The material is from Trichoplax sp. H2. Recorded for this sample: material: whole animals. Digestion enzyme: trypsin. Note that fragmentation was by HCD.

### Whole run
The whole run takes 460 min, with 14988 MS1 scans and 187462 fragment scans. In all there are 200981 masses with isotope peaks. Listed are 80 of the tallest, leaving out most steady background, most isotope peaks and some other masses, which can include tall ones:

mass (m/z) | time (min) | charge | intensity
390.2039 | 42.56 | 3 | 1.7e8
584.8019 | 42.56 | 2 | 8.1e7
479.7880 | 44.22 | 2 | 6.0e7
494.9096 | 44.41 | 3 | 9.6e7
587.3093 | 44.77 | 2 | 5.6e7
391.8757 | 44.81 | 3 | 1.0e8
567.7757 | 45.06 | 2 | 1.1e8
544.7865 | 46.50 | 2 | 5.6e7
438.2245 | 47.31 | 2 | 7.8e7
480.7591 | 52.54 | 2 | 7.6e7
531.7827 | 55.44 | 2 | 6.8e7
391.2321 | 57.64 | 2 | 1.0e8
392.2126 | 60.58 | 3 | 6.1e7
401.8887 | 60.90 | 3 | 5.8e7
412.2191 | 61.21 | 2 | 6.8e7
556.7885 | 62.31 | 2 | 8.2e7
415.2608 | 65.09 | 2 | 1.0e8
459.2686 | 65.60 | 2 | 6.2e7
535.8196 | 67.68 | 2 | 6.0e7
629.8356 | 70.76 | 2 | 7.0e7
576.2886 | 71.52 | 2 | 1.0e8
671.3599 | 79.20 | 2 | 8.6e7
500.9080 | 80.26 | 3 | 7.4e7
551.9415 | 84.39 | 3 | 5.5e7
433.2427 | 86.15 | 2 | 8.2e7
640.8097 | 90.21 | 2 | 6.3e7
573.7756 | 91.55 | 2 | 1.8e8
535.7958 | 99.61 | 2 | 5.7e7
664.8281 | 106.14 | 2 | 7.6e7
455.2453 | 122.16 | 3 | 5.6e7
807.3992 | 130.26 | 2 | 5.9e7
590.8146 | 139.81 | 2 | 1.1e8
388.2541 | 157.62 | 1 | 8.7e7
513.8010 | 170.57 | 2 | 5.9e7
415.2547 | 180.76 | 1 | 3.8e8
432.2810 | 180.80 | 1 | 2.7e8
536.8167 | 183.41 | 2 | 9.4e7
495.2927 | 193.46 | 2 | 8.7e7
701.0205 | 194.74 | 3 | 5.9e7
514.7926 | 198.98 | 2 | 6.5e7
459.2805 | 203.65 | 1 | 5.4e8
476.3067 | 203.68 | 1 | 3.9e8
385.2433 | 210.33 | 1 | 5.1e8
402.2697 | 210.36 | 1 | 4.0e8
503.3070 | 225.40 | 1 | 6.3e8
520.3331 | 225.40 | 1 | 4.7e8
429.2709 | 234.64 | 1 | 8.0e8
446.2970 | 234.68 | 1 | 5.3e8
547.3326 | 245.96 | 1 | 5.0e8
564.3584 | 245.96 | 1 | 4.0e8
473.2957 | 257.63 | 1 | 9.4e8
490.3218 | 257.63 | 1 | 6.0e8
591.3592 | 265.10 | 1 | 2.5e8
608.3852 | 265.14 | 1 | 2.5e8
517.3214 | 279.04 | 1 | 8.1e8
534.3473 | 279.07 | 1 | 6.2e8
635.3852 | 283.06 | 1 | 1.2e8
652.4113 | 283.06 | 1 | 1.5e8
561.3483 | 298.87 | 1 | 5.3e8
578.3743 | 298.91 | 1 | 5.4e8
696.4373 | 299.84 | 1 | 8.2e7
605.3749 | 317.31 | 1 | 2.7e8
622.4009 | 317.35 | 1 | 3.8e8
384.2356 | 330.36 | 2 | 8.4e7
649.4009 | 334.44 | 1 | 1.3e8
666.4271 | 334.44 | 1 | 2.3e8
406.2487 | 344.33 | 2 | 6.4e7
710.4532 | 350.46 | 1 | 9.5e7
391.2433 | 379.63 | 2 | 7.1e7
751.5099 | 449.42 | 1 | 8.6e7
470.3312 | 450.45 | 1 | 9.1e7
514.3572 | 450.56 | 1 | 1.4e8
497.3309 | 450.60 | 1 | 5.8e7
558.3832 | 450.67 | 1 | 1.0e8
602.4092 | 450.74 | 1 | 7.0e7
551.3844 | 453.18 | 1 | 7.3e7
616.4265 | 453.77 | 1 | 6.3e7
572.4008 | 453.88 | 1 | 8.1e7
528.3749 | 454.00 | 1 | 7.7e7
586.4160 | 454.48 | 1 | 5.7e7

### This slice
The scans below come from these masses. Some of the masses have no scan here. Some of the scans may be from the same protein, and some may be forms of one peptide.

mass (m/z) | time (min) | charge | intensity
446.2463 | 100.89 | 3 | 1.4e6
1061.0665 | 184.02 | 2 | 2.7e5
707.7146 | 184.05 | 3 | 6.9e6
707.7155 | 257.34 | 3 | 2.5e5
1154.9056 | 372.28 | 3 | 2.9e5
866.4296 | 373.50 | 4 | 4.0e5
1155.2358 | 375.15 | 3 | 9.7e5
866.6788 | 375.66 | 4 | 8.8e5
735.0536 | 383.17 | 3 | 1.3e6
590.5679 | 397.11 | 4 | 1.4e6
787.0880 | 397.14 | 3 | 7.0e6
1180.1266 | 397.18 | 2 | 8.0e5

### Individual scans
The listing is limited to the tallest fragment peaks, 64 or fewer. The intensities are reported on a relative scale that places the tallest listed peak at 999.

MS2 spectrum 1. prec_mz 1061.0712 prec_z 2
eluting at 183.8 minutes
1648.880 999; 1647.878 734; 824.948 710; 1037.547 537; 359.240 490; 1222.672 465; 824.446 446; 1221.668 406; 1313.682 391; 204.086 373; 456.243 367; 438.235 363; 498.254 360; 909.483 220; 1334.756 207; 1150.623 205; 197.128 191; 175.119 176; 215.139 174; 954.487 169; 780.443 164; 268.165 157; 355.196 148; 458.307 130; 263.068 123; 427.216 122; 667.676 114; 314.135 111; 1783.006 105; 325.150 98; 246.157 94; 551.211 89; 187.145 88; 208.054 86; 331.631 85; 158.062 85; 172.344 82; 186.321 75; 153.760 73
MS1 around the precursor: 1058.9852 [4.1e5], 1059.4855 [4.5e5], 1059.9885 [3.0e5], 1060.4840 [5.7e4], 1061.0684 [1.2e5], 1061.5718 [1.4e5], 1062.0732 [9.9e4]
Fragment matches: 1648.880 y15 M+1, 1647.878 y15, 824.948 y15^2 M+1, 1037.547 y9, 359.240 y3, 1222.672 y11 M+1, 824.446 y15^2, 1221.668 y11, 456.243 b5-18, 498.254 internal PSELA, 909.483 y8, 1334.756 y12, 1150.623 y10, 197.128 b2-18, 175.119 y1, 215.139 b2, 780.443 y7, 268.165 b3-18, 355.196 b4-18, 458.307 y4, 427.216 internal PSEL, 314.135 internal PSE, 246.157 y2, 187.145 a2
Proposed sequence: ITASTPSELAIQENAHVLAR, probability 99%
Source protein: Fructose-bisphosphate aldolase (TRIADDRAFT_38271, B3S803, Trichoplax adhaerens)

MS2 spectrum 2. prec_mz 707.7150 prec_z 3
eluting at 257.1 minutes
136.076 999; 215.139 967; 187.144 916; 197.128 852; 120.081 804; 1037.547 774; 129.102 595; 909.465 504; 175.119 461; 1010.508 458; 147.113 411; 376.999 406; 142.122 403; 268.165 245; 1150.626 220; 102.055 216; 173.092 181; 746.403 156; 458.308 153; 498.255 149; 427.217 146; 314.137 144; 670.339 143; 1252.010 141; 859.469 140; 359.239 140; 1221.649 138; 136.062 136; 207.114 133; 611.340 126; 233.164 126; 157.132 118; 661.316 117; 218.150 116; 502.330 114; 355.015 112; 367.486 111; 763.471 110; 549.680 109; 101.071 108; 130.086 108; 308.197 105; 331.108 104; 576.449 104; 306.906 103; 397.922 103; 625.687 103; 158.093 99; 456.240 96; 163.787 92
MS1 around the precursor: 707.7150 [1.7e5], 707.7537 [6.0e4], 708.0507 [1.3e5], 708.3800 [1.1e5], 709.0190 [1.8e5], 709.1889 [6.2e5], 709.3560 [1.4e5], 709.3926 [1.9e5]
The same neutral mass as scan 1, in a different charge state, but 73 min later. Shared peaks include scan 1's b2, y1, y3, y4, y9 and y10.
Fragment matches: 215.139 b2, 187.144 a2, 197.128 b2-18, 1037.547 y9, 175.119 y1, 268.165 b3-18, 1150.626 y10, 102.055 imm(E), 173.092 internal TA, 458.308 y4, 498.255 internal PSELA, 427.217 internal PSEL, 314.137 internal PSE, 359.239 y3, 611.340 y11^2, 101.071 imm(Q), 158.093 y1-17, 456.240 b5-18
Proposed sequence: ITASTPSELAIQENAHVLAR, probability 90%
Source protein: Fructose-bisphosphate aldolase (TRIADDRAFT_38271, B3S803, Trichoplax adhaerens)

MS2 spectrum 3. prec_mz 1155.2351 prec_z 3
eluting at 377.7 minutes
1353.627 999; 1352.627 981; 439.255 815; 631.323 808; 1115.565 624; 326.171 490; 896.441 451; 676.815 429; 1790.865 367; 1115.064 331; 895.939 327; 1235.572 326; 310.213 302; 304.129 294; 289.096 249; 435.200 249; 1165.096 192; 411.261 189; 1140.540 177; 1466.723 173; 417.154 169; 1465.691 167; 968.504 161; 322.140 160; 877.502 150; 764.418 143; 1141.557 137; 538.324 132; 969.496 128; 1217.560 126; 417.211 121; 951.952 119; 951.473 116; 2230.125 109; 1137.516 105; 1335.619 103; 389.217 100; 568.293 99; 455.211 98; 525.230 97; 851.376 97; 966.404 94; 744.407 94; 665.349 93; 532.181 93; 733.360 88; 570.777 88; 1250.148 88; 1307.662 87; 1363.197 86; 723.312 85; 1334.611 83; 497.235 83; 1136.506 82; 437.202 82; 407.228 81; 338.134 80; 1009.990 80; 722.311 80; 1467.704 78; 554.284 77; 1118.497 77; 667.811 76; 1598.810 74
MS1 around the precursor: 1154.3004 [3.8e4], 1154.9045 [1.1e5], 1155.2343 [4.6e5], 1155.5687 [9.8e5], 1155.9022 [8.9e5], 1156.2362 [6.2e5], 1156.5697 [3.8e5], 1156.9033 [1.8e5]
Fragment matches: 1353.627 y12 M+1, 1352.627 y12, 439.255 internal PIVE, 631.323 y5, 1115.565 y20^2 M+1, 326.171 internal VEP, 896.441 y16^2 M+1, 676.815 y12^2, 1790.865 y16, 1115.064 y20^2, 895.939 y16^2, 1235.572 b11, 310.213 internal IVP, 304.129 b3-18, 289.096 internal C[Carbamidomethyl]Q, 435.200 y3, 1140.540 y10, 417.154 internal C[Carbamidomethyl]QQ, 968.504 y8, 322.140 b3, 1217.560 b11-18, 417.211 b4-18, 951.952 y17-17^2, 951.473 y8-17, 1137.516 b10 M+1, 1335.619 y12-18 M+1, 455.211 internal VEPE, 851.376 b7, 966.404 b8, 744.407 y6, 665.349 internal PIVEPE, 532.181 internal C[Carbamidomethyl]QQN[Deamidated], 733.360 y13^2, 570.777 y10^2, 723.312 b6, 1334.611 y12-18, 1136.506 b10, 1009.990 y18^2, 1118.497 b10-18, 667.811 y12-18^2
Proposed sequence: YASIC[Carbamidomethyl]QQN[Deamidated]GIVPIVEPEVIPDGDHSLPVC[Carbamidomethyl]QK, probability 90%
Source protein: Fructose-bisphosphate aldolase (TRIADDRAFT_38271, B3S803, Trichoplax adhaerens)

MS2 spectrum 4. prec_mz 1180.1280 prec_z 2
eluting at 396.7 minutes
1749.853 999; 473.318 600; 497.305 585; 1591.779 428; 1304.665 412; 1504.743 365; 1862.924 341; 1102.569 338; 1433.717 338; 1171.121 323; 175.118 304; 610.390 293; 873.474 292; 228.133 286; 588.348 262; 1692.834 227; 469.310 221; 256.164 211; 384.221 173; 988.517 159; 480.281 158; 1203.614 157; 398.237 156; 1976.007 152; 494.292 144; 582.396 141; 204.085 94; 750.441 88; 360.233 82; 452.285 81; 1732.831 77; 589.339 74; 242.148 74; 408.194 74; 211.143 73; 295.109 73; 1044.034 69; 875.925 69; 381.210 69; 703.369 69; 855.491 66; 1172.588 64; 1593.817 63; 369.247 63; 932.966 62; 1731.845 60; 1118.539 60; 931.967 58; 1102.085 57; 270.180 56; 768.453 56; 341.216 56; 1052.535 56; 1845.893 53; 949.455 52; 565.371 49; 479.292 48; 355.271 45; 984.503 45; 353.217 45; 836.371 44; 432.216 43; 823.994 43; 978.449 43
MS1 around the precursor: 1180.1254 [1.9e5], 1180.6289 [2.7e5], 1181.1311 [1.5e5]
Fragment matches: 1749.853 y17, 473.318 y4, 497.305 b5, 1591.779 y15, 1304.665 y12, 1504.743 y14, 1862.924 y18, 1102.569 y10, 1433.717 y13, 1171.121 parent-18^2, 175.118 y1, 610.390 b6, 873.474 y8, 228.133 internal VQ, 588.348 y5, 1692.834 y16, 469.310 a5, 256.164 b3, 384.221 b4, 988.517 y19^2, 480.281 b5-17, 1203.614 y11, 1976.007 y19, 582.396 a6, 750.441 b8-18, 360.233 y3, 1732.831 y17-17, 242.148 internal QL, 1044.034 y20-17^2, 703.369 y6, 855.491 b9, 1731.845 y17-18, 931.967 y18^2, 1102.085 y21^2, 768.453 b8, 341.216 internal VQL, 1052.535 y20^2, 1845.893 y18-17, 479.292 b5-18, 984.503 y9-17
Proposed sequence: GVVQLLGTSAETTTQGLDDLGKR, probability 99%
Source protein: Fructose-bisphosphate aldolase (TRIADDRAFT_38271, B3S803, Trichoplax adhaerens)

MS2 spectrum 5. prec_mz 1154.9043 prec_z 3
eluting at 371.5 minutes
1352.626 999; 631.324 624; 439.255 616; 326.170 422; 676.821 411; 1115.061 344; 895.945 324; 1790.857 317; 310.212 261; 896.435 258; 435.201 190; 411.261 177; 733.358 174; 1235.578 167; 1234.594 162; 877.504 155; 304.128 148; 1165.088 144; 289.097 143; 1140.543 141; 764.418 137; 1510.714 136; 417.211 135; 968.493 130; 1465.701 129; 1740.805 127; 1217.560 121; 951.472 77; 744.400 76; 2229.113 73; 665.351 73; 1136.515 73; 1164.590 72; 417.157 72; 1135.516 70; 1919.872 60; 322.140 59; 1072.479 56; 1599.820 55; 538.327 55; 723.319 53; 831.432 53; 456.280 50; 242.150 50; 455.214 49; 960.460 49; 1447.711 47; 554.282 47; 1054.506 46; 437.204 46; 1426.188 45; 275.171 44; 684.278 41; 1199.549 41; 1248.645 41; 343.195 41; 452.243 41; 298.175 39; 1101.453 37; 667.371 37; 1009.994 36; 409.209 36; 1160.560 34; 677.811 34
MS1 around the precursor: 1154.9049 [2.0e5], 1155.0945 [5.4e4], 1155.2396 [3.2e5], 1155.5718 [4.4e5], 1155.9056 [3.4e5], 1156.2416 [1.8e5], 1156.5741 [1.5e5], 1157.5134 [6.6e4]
Compared with scan 3, the neutral mass is about 0.99 Da lighter. Recurring here: that scan's y10, y12, y12^2, y13^2, y16, y16^2, y18^2 and y20^2. Shifted by that mass: scan 3's b10 to 1135.516, b11 to 1234.594.
Fragment matches: 1352.626 y12, 631.324 y5, 439.255 internal PIVE, 326.170 internal VEP, 676.821 y12^2, 1115.061 y20^2, 895.945 y16^2, 1790.857 y16, 310.212 internal IVP, 435.201 y3, 733.358 y13^2, 1234.594 b11, 304.128 b3-18, 1165.088 y21^2 M+1, 289.097 internal C[Carbamidomethyl]Q, 1140.543 y10, 417.211 b4-18, 968.493 y8, 1465.701 y13, 1217.560 b11-17, 951.472 y8-17, 744.400 y6, 2229.113 y20, 665.351 internal PIVEPE, 1136.515 b10 M+1, 1164.590 y21^2, 417.157 internal C[Carbamidomethyl]QQ, 1135.516 b10, 322.140 b3, 723.319 b6, 831.432 y7, 455.214 internal VEPE, 960.460 y17^2, 1447.711 y13-18, 275.171 y2, 298.175 internal SLP, 1009.994 y18^2
Proposed sequence: YASIC[Carbamidomethyl]QQNGIVPIVEPEVIPDGDHSLPVC[Carbamidomethyl]QK, probability 99%
Source protein: Fructose-bisphosphate aldolase (TRIADDRAFT_38271, B3S803, Trichoplax adhaerens)

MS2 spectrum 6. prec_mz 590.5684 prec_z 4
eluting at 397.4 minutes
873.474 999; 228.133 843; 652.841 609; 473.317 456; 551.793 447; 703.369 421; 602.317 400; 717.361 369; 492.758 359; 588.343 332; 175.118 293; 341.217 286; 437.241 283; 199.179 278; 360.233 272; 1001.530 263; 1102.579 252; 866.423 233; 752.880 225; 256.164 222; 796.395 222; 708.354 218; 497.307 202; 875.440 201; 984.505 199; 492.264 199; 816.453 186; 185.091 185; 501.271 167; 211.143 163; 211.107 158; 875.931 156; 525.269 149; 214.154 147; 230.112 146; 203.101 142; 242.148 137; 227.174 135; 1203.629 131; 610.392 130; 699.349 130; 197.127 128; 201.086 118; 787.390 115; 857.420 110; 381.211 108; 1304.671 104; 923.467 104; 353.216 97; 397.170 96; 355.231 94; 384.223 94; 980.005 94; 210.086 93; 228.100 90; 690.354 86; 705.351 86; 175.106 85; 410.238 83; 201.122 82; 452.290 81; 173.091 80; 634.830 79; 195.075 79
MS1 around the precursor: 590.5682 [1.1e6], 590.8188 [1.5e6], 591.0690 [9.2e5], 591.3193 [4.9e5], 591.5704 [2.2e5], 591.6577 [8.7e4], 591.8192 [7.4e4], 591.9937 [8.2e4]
The same neutral mass as scan 4, at another charge. The peaks in common include scan 4's y3, y4, y5, y6, y8, y10, y11 and y12.
Fragment matches: 873.474 y8, 228.133 internal VQ, 652.841 y12^2, 473.317 y4, 551.793 y10^2, 703.369 y6, 602.317 y11^2, 717.361 y13^2, 492.758 y9-17^2, 588.343 y5, 175.118 y1, 341.217 internal VQL, 437.241 y8^2, 199.179 internal LL-28, 360.233 y3, 1001.530 y9, 1102.579 y10, 866.423 y17-18^2, 752.880 y14^2, 256.164 b3, 796.395 y15^2, 708.354 y13-18^2, 497.307 b5, 984.505 y9-17, 492.264 y9-18^2, 816.453 y7, 185.091 internal TT-18, 501.271 y9^2, 214.154 internal QL-28, 230.112 internal TQ, 203.101 internal TT, 242.148 internal QL, 227.174 internal LL, 1203.629 y11, 610.392 b6, 201.086 internal AE, 787.390 y15-18^2, 1304.671 y12, 355.231 internal QLL, 384.223 b4, 980.005 y19-17^2, 175.106 internal TT-28, 173.091 internal AE-28
Proposed sequence: GVVQLLGTSAETTTQGLDDLGKR, probability 99%
Source protein: Fructose-bisphosphate aldolase (TRIADDRAFT_38271, B3S803, Trichoplax adhaerens)

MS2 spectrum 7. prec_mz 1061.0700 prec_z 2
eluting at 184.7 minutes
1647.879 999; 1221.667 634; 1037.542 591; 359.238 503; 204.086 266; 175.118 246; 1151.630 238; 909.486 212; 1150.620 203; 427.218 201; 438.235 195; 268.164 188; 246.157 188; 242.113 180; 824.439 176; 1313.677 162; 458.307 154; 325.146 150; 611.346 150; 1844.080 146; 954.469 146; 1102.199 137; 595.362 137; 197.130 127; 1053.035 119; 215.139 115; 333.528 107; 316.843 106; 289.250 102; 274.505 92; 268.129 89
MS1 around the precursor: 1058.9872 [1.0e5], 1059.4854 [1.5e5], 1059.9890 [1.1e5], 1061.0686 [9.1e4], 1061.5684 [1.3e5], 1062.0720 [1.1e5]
The same neutral mass as scan 2, in a different charge state, but 72 min earlier. Shared peaks include scan 2's b2, y1, y3, y4, y9, y10 and y11^2.
Fragment matches: 1647.879 y15, 1221.667 y11, 1037.542 y9, 359.238 y3, 175.118 y1, 1151.630 y10 M+1, 909.486 y8, 1150.620 y10, 427.218 internal PSEL, 268.164 b3-18, 246.157 y2, 824.439 y15^2, 458.307 y4, 611.346 y11^2, 595.362 y5, 197.130 b2-18, 215.139 b2
Proposed sequence: ITASTPSELAIQENAHVLAR, probability 99%
Source protein: Fructose-bisphosphate aldolase (TRIADDRAFT_38271, B3S803, Trichoplax adhaerens)

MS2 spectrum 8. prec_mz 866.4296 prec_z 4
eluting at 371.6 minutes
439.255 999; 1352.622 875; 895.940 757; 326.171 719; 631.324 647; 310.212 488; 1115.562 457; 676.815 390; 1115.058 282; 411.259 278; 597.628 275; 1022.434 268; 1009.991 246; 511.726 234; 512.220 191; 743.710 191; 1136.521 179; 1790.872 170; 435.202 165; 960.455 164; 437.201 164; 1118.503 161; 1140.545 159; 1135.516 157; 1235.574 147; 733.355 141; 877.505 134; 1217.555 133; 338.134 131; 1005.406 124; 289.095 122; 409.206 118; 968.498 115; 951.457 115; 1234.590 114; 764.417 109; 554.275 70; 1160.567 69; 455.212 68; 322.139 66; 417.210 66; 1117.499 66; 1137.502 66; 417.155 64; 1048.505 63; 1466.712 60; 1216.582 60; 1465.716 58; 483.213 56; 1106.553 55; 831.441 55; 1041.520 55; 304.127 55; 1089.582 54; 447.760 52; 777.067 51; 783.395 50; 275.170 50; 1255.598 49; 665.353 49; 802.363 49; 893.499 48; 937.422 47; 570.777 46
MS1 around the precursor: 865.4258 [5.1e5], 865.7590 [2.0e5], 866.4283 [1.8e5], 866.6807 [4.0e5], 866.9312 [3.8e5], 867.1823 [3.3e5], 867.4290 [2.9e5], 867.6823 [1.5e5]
The same neutral mass as scan 5, at another charge and at about the same time. Shared peaks include scan 5's y12^2, y13, y13^2, y16, y16^2, y17^2, y18^2 and y20^2.
Fragment matches: 439.255 internal PIVE, 1352.622 y12, 895.940 y16^2, 326.171 internal VEP, 631.324 y5, 310.212 internal IVP, 1115.562 y20^2 M+1, 676.815 y12^2, 1115.058 y20^2, 597.628 y16^3, 1022.434 b9, 1009.991 y18^2, 743.710 y20^3, 1136.521 b10 M+1, 1790.872 y16, 435.202 y3, 960.455 y17^2, 1118.503 b10-17, 1140.545 y10, 1135.516 b10, 733.355 y13^2, 1217.555 b11-17, 1005.406 b9-17, 289.095 internal C[Carbamidomethyl]Q, 968.498 y8, 951.457 y8-17, 1234.590 b11, 455.212 internal VEPE, 322.139 b3, 417.210 b4-18, 1117.499 b10-18, 417.155 internal C[Carbamidomethyl]QQ, 1466.712 y13 M+1, 1216.582 b11-18, 1465.716 y13, 1106.553 y20-17^2, 831.441 y7, 304.127 b3-18, 275.170 y2, 665.353 internal PIVEPE, 570.777 y10^2
Proposed sequence: YASIC[Carbamidomethyl]QQNGIVPIVEPEVIPDGDHSLPVC[Carbamidomethyl]QK, probability 99%
Source protein: Fructose-bisphosphate aldolase (TRIADDRAFT_38271, B3S803, Trichoplax adhaerens)

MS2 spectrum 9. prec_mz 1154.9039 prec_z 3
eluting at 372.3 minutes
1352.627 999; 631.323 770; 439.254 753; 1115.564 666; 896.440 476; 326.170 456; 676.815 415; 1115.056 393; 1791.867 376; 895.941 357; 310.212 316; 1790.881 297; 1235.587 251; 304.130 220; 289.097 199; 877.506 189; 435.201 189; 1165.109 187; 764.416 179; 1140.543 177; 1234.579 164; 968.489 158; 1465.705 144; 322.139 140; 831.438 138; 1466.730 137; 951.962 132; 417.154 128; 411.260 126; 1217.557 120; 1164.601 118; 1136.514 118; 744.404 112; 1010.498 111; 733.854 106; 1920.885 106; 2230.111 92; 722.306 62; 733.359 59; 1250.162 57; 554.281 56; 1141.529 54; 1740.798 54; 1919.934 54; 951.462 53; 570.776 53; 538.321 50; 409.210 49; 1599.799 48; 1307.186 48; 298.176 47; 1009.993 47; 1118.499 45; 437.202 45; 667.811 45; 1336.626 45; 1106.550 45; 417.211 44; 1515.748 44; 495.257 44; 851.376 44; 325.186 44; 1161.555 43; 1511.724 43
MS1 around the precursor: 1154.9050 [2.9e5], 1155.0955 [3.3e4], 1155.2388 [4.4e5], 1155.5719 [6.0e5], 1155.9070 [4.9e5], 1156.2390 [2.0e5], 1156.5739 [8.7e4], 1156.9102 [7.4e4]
The same neutral mass as scan 8, at another charge. The peaks in common include that scan's y12, y12^2, y13, y13^2, y16, y16^2, y18^2 and y20^2.
Fragment matches: 1352.627 y12, 631.323 y5, 439.254 internal PIVE, 1115.564 y20^2 M+1, 896.440 y16^2 M+1, 326.170 internal VEP, 676.815 y12^2, 1115.056 y20^2, 895.941 y16^2, 310.212 internal IVP, 1790.881 y16, 304.130 b3-18, 289.097 internal C[Carbamidomethyl]Q, 435.201 y3, 1165.109 y21^2 M+1, 1140.543 y10, 1234.579 b11, 968.489 y8, 1465.705 y13, 322.139 b3, 831.438 y7, 417.154 internal C[Carbamidomethyl]QQ, 1217.557 b11-17, 1164.601 y21^2, 744.404 y6, 1010.498 y18^2 M+1, 733.359 y13^2, 1919.934 y17, 951.462 y8-17, 570.776 y10^2, 298.176 internal SLP, 1009.993 y18^2, 1118.499 b10-17, 667.811 y12-18^2, 1106.550 y20-17^2, 417.211 b4-18, 851.376 b7
Proposed sequence: YASIC[Carbamidomethyl]QQNGIVPIVEPEVIPDGDHSLPVC[Carbamidomethyl]QK, probability 99%
Source protein: Fructose-bisphosphate aldolase (TRIADDRAFT_38271, B3S803, Trichoplax adhaerens)

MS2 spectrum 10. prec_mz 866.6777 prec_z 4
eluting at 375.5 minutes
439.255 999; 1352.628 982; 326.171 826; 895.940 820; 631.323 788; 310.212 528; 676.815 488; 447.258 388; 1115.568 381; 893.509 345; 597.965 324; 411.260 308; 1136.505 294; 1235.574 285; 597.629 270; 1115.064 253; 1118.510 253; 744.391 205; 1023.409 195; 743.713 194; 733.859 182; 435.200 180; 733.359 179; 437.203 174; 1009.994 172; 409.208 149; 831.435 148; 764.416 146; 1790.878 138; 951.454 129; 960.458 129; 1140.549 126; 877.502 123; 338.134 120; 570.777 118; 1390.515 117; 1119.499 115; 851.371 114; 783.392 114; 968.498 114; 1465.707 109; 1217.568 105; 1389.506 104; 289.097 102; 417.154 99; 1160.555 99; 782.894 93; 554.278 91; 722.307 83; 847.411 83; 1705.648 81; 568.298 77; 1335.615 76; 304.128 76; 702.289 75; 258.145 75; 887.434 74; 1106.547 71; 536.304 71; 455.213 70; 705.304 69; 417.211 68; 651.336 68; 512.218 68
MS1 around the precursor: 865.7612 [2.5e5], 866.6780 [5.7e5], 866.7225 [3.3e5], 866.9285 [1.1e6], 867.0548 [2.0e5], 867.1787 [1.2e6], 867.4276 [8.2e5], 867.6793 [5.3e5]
The same neutral mass as scan 3, in a different charge state, but 2 min earlier. The peaks in common include scan 3's y10^2, y12, y12^2, y13^2, y16, y16^2, y18^2 and y20^2.
Fragment matches: 439.255 internal PIVE, 1352.628 y12, 326.171 internal VEP, 895.940 y16^2, 631.323 y5, 310.212 internal IVP, 676.815 y12^2, 1115.568 y20^2 M+1, 597.965 y16^3 M+1, 1136.505 b10, 1235.574 b11, 597.629 y16^3, 1115.064 y20^2, 1023.409 b9, 743.713 y20^3, 733.859 y13^2 M+1, 435.200 y3, 733.359 y13^2, 1009.994 y18^2, 831.435 y7, 1790.878 y16, 960.458 y17^2, 1140.549 y10, 570.777 y10^2, 851.371 b7, 783.392 y14^2 M+1, 968.498 y8, 1465.707 y13, 1217.568 b11-18, 289.097 internal C[Carbamidomethyl]Q, 417.154 internal C[Carbamidomethyl]QQ, 782.894 y14^2, 847.411 y15^2, 304.128 b3-18, 258.145 y2-17, 887.434 y16-17^2, 1106.547 y20-17^2, 536.304 internal PIVEP, 455.213 internal VEPE, 705.304 b6-18, 417.211 b4-18, 651.336 internal PEVIPD
Proposed sequence: YASIC[Carbamidomethyl]QQN[Deamidated]GIVPIVEPEVIPDGDHSLPVC[Carbamidomethyl]QK, probability 95%
Source protein: Fructose-bisphosphate aldolase (TRIADDRAFT_38271, B3S803, Trichoplax adhaerens)

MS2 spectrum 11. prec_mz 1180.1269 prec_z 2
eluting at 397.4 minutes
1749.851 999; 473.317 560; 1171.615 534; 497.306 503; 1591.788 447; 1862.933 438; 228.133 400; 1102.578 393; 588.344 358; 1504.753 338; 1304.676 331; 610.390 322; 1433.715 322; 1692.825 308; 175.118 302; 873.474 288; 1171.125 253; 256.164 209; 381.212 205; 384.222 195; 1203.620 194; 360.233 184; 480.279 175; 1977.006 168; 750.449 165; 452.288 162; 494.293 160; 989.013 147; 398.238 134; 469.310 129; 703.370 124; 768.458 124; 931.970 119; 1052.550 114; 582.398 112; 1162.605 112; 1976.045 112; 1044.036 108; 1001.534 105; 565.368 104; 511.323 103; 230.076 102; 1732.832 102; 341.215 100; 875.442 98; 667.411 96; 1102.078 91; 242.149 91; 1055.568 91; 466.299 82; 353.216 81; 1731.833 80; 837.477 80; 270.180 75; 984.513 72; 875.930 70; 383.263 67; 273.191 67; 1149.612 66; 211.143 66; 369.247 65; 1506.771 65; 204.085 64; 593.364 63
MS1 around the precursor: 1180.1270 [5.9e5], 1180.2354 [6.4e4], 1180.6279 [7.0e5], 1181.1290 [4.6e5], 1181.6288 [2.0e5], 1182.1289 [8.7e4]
Same precursor as scan 4. Recurring here: that scan's y14, y15, y16, y17, y18, y18^2, y20^2 and y21^2.
Fragment matches: 1749.851 y17, 473.317 y4, 1171.615 parent-17^2, 497.306 b5, 1591.788 y15, 1862.933 y18, 228.133 internal VQ, 1102.578 y10, 588.344 y5, 1504.753 y14, 1304.676 y12, 610.390 b6, 1433.715 y13, 1692.825 y16, 175.118 y1, 873.474 y8, 1171.125 parent-18^2, 256.164 b3, 384.222 b4, 1203.620 y11, 360.233 y3, 480.279 b5-17, 750.449 b8-18, 469.310 a5, 703.370 y6, 768.458 b8, 931.970 y18^2, 1052.550 y20^2, 582.398 a6, 1044.036 y20-17^2, 1001.534 y9, 1732.832 y17-17, 341.215 internal VQL, 667.411 b7, 1102.078 y21^2, 242.149 internal QL, 1055.568 b11, 1731.833 y17-18, 837.477 b9-18, 984.513 y9-17, 593.364 b6-17
Proposed sequence: GVVQLLGTSAETTTQGLDDLGKR, probability 99%
Source protein: Fructose-bisphosphate aldolase (TRIADDRAFT_38271, B3S803, Trichoplax adhaerens)

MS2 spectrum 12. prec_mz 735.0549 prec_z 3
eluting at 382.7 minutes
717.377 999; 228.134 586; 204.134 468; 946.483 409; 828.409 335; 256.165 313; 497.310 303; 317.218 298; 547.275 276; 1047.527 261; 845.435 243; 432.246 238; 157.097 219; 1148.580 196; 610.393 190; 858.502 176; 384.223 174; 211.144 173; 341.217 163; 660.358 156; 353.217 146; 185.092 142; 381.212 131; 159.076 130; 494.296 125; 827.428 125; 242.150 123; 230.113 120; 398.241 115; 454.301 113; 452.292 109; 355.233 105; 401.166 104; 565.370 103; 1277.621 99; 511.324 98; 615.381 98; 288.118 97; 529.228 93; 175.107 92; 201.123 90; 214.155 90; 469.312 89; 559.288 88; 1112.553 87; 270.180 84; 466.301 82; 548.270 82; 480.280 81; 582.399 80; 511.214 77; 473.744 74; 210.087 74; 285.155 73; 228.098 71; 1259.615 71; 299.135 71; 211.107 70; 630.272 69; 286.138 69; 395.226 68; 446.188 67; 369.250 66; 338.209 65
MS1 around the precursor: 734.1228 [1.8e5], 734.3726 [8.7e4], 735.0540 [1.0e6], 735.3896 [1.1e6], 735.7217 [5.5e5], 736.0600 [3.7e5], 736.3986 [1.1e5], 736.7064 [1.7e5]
Relative to scan 11, the neutral mass is about 156.10 Da lighter. The peaks in common include scan 11's b3, b4, b5 and b6. Shifted by that mass: scan 11's y3 to 204.134 (y2 here), y4 to 317.218 (y3 here), y5 to 432.246 (y4 here), y6 to 547.275 (y5 here), y8 to 717.377 (y7 here).
Fragment matches: 717.377 y7, 228.134 internal VQ, 204.134 y2, 946.483 y9, 828.409 y8-17, 256.165 b3, 497.310 b5, 317.218 y3, 547.275 y5, 1047.527 y10, 845.435 y8, 432.246 y4, 157.097 b2, 1148.580 y11, 610.393 b6, 384.223 b4, 341.217 internal VQL, 660.358 y6, 159.076 internal GT, 827.428 y8-18, 242.150 internal QL, 230.113 internal TQ, 454.301 internal VQLL, 355.233 internal QLL, 401.166 internal GLDD, 1277.621 y12, 288.118 internal SAE, 214.155 internal QL-28, 469.312 a5, 480.280 b5-17, 582.399 a6, 473.744 y9^2, 1259.615 y12-18, 286.138 internal GLD
Proposed sequence: GVVQLLGTSAETTTQGLDDLGK, probability 99%
Source protein: Fructose-bisphosphate aldolase (TRIADDRAFT_38271, B3S803, Trichoplax adhaerens)

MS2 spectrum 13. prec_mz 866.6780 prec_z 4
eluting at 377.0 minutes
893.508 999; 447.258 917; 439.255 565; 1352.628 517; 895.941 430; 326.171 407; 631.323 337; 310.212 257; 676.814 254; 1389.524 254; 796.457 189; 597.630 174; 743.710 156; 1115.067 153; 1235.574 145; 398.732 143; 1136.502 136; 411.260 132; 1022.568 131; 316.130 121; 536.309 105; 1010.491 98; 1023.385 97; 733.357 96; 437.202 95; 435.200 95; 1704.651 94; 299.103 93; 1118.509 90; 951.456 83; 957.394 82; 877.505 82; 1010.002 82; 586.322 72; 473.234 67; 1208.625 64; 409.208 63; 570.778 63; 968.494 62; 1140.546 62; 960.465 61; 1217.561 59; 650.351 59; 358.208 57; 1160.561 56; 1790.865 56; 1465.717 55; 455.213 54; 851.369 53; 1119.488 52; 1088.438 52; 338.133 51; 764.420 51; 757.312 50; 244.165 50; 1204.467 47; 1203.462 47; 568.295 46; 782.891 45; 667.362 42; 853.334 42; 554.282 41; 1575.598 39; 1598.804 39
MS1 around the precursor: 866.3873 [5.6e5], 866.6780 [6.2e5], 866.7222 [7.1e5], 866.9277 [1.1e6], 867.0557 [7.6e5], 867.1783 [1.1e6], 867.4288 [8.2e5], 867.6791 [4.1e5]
Same neutral mass as scan 3, in a different charge state. Recurring here: that scan's y10^2, y12, y12^2, y13^2, y16, y16^2, y18^2 and y20^2.
Fragment matches: 439.255 internal PIVE, 1352.628 y12, 895.941 y16^2, 326.171 internal VEP, 631.323 y5, 310.212 internal IVP, 676.814 y12^2, 597.630 y16^3, 743.710 y20^3, 1115.067 y20^2, 1235.574 b11, 1136.502 b10, 536.309 internal PIVEP, 1010.491 y27^3, 733.357 y13^2, 435.200 y3, 1010.002 y18^2, 570.778 y10^2, 968.494 y8, 1140.546 y10, 960.465 y17^2, 1217.561 b11-18, 1790.865 y16, 1465.717 y13, 455.213 internal VEPE, 851.369 b7, 1119.488 b10-17, 782.891 y14^2
Proposed sequence: YASIC[Carbamidomethyl]QQN[Deamidated]GIVPIVEPEVIPDGDHSLPVC[Carbamidomethyl]QK, probability 85%
Source protein: Fructose-bisphosphate aldolase (TRIADDRAFT_38271, B3S803, Trichoplax adhaerens)

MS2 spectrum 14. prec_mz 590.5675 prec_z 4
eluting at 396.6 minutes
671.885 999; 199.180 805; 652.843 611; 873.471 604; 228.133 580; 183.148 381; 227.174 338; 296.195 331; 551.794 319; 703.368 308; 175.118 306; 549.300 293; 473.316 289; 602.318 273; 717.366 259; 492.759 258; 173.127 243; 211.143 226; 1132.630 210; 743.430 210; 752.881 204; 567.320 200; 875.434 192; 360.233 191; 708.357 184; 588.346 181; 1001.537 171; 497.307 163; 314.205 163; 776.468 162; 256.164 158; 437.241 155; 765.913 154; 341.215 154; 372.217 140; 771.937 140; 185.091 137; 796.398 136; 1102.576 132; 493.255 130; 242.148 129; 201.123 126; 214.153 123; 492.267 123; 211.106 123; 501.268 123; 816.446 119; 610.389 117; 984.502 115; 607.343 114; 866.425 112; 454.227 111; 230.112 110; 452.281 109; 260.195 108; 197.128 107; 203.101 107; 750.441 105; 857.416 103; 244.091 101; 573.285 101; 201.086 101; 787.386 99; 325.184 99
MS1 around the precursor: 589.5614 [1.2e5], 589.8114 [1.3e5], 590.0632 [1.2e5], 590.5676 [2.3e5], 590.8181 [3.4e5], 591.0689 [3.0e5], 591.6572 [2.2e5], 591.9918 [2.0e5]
The same neutral mass as scan 4, in a different charge state and at about the same time. Recurring here: that scan's b6, y1, y3, y4, y5, y6, y8 and y10.
Fragment matches: 199.180 internal LL-28, 652.843 y12^2, 873.471 y8, 228.133 internal VQ, 227.174 internal LL, 551.794 y10^2, 703.368 y6, 175.118 y1, 473.316 y4, 602.318 y11^2, 717.366 y13^2, 492.759 y9-17^2, 752.881 y14^2, 875.434 y17^2, 360.233 y3, 708.357 y13-18^2, 588.346 y5, 1001.537 y9, 497.307 b5, 256.164 b3, 437.241 y8^2, 341.215 internal VQL, 185.091 internal TT-18, 796.398 y15^2, 1102.576 y10, 242.148 internal QL, 214.153 internal QL-28, 492.267 y9-18^2, 501.268 y9^2, 816.446 y7, 610.389 b6, 984.502 y9-17, 866.425 y17-18^2, 230.112 internal TQ, 203.101 internal TT, 750.441 b8-18, 201.086 internal AE, 787.386 y15-18^2
Proposed sequence: GVVQLLGTSAETTTQGLDDLGKR, probability 99%
Source protein: Fructose-bisphosphate aldolase (TRIADDRAFT_38271, B3S803, Trichoplax adhaerens)

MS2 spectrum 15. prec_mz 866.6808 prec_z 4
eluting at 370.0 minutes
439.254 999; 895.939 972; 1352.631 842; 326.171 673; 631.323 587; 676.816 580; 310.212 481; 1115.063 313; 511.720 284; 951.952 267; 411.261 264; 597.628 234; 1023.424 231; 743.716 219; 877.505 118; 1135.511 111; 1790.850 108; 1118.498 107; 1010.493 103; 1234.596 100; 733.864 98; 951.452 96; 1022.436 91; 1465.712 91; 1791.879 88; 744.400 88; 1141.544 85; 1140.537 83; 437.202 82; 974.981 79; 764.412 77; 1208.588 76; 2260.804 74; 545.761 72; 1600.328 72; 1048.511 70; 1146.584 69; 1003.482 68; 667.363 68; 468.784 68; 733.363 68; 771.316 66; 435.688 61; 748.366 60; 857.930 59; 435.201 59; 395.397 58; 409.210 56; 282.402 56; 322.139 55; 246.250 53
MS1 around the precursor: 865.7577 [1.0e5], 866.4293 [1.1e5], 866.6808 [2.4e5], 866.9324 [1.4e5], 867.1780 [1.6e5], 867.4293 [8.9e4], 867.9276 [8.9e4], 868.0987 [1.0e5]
Fragment matches: 439.254 internal PIVE, 895.939 y16^2, 1352.631 y12, 326.171 internal VEP, 631.323 y5, 676.816 y12^2, 310.212 internal IVP, 1115.063 y20^2, 951.952 y17-17^2, 597.628 y16^3, 743.716 y20^3, 1135.511 b10, 1790.850 y16, 1118.498 b10-17, 1234.596 b11, 733.864 y13^2 M+1, 951.452 y17-18^2, 1022.436 b9, 1465.712 y13, 744.400 y6, 1141.544 y10 M+1, 1140.537 y10, 733.363 y13^2, 435.201 y3, 322.139 b3
Proposed sequence: YASIC[Carbamidomethyl]QQNGIVPIVEPEVIPDGDHSLPVC[Carbamidomethyl]QK picked at isotope +1, probability 90%
Source protein: Fructose-bisphosphate aldolase (TRIADDRAFT_38271, B3S803, Trichoplax adhaerens)

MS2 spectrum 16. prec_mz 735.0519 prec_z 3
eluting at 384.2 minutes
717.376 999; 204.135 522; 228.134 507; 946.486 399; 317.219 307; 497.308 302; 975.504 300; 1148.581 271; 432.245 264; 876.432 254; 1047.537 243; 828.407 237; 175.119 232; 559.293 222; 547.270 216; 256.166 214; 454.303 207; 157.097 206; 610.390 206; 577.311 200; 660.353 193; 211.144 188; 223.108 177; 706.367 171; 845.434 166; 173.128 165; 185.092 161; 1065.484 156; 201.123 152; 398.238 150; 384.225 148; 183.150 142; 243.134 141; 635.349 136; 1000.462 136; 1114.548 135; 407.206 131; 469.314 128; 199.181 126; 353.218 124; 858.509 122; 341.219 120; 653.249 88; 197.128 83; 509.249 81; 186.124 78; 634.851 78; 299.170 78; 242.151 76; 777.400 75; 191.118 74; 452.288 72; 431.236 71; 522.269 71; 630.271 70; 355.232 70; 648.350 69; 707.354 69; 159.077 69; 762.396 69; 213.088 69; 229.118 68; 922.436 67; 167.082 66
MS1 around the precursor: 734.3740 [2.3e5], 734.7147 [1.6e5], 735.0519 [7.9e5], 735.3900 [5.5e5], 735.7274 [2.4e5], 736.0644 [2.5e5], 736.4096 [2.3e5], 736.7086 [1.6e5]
Same precursor as scan 12, but 2 min later. Recurring here: that scan's y4, y5, y6, y7, y8, y9, y10 and y11.
Fragment matches: 717.376 y7, 204.135 y2, 228.134 internal VQ, 946.486 y9, 317.219 y3, 497.308 b5, 1148.581 y11, 432.245 y4, 1047.537 y10, 828.407 y8-17, 547.270 y5, 256.166 b3, 454.303 internal VQLL, 157.097 b2, 610.390 b6, 660.353 y6, 845.434 y8, 201.123 internal LD-28, 384.225 b4, 469.314 a5, 341.219 internal VQL, 186.124 y2-18, 299.170 internal QGL, 242.151 internal QL, 355.232 internal QLL, 159.077 internal GT, 229.118 internal LD
Proposed sequence: GVVQLLGTSAETTTQGLDDLGK, probability 99%
Source protein: Fructose-bisphosphate aldolase (TRIADDRAFT_38271, B3S803, Trichoplax adhaerens)

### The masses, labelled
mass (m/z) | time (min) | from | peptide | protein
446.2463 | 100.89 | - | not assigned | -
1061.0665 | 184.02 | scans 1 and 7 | ITASTPSELAIQENAHVLAR | Fructose-bisphosphate aldolase (B3S803)
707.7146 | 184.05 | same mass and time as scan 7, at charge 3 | ITASTPSELAIQENAHVLAR | Fructose-bisphosphate aldolase (B3S803)
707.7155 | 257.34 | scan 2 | ITASTPSELAIQENAHVLAR | Fructose-bisphosphate aldolase (B3S803)
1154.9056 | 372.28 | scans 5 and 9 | YASIC[Carbamidomethyl]QQNGIVPIVEPEVIPDGDHSLPVC[Carbamidomethyl]QK | Fructose-bisphosphate aldolase (B3S803)
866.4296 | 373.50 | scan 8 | YASIC[Carbamidomethyl]QQNGIVPIVEPEVIPDGDHSLPVC[Carbamidomethyl]QK | Fructose-bisphosphate aldolase (B3S803)
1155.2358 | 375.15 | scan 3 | YASIC[Carbamidomethyl]QQN[Deamidated]GIVPIVEPEVIPDGDHSLPVC[Carbamidomethyl]QK | Fructose-bisphosphate aldolase (B3S803)
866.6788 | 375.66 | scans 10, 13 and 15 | YASIC[Carbamidomethyl]QQN[Deamidated]GIVPIVEPEVIPDGDHSLPVC[Carbamidomethyl]QK | Fructose-bisphosphate aldolase (B3S803)
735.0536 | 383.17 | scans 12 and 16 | GVVQLLGTSAETTTQGLDDLGK | Fructose-bisphosphate aldolase (B3S803)
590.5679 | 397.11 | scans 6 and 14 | GVVQLLGTSAETTTQGLDDLGKR | Fructose-bisphosphate aldolase (B3S803)
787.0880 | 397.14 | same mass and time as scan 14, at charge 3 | GVVQLLGTSAETTTQGLDDLGKR | Fructose-bisphosphate aldolase (B3S803)
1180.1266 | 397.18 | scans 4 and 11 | GVVQLLGTSAETTTQGLDDLGKR | Fructose-bisphosphate aldolase (B3S803)

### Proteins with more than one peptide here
- Scans 1, 2, 3, 4, 5, 6, 7, 8, 9, 10, 11, 12, 13, 14, 15 and 16: 4 peptides of Fructose-bisphosphate aldolase (TRIADDRAFT_38271, B3S803, Trichoplax adhaerens). These scans cover residues 109-131 and 151-201 of its 361 residues.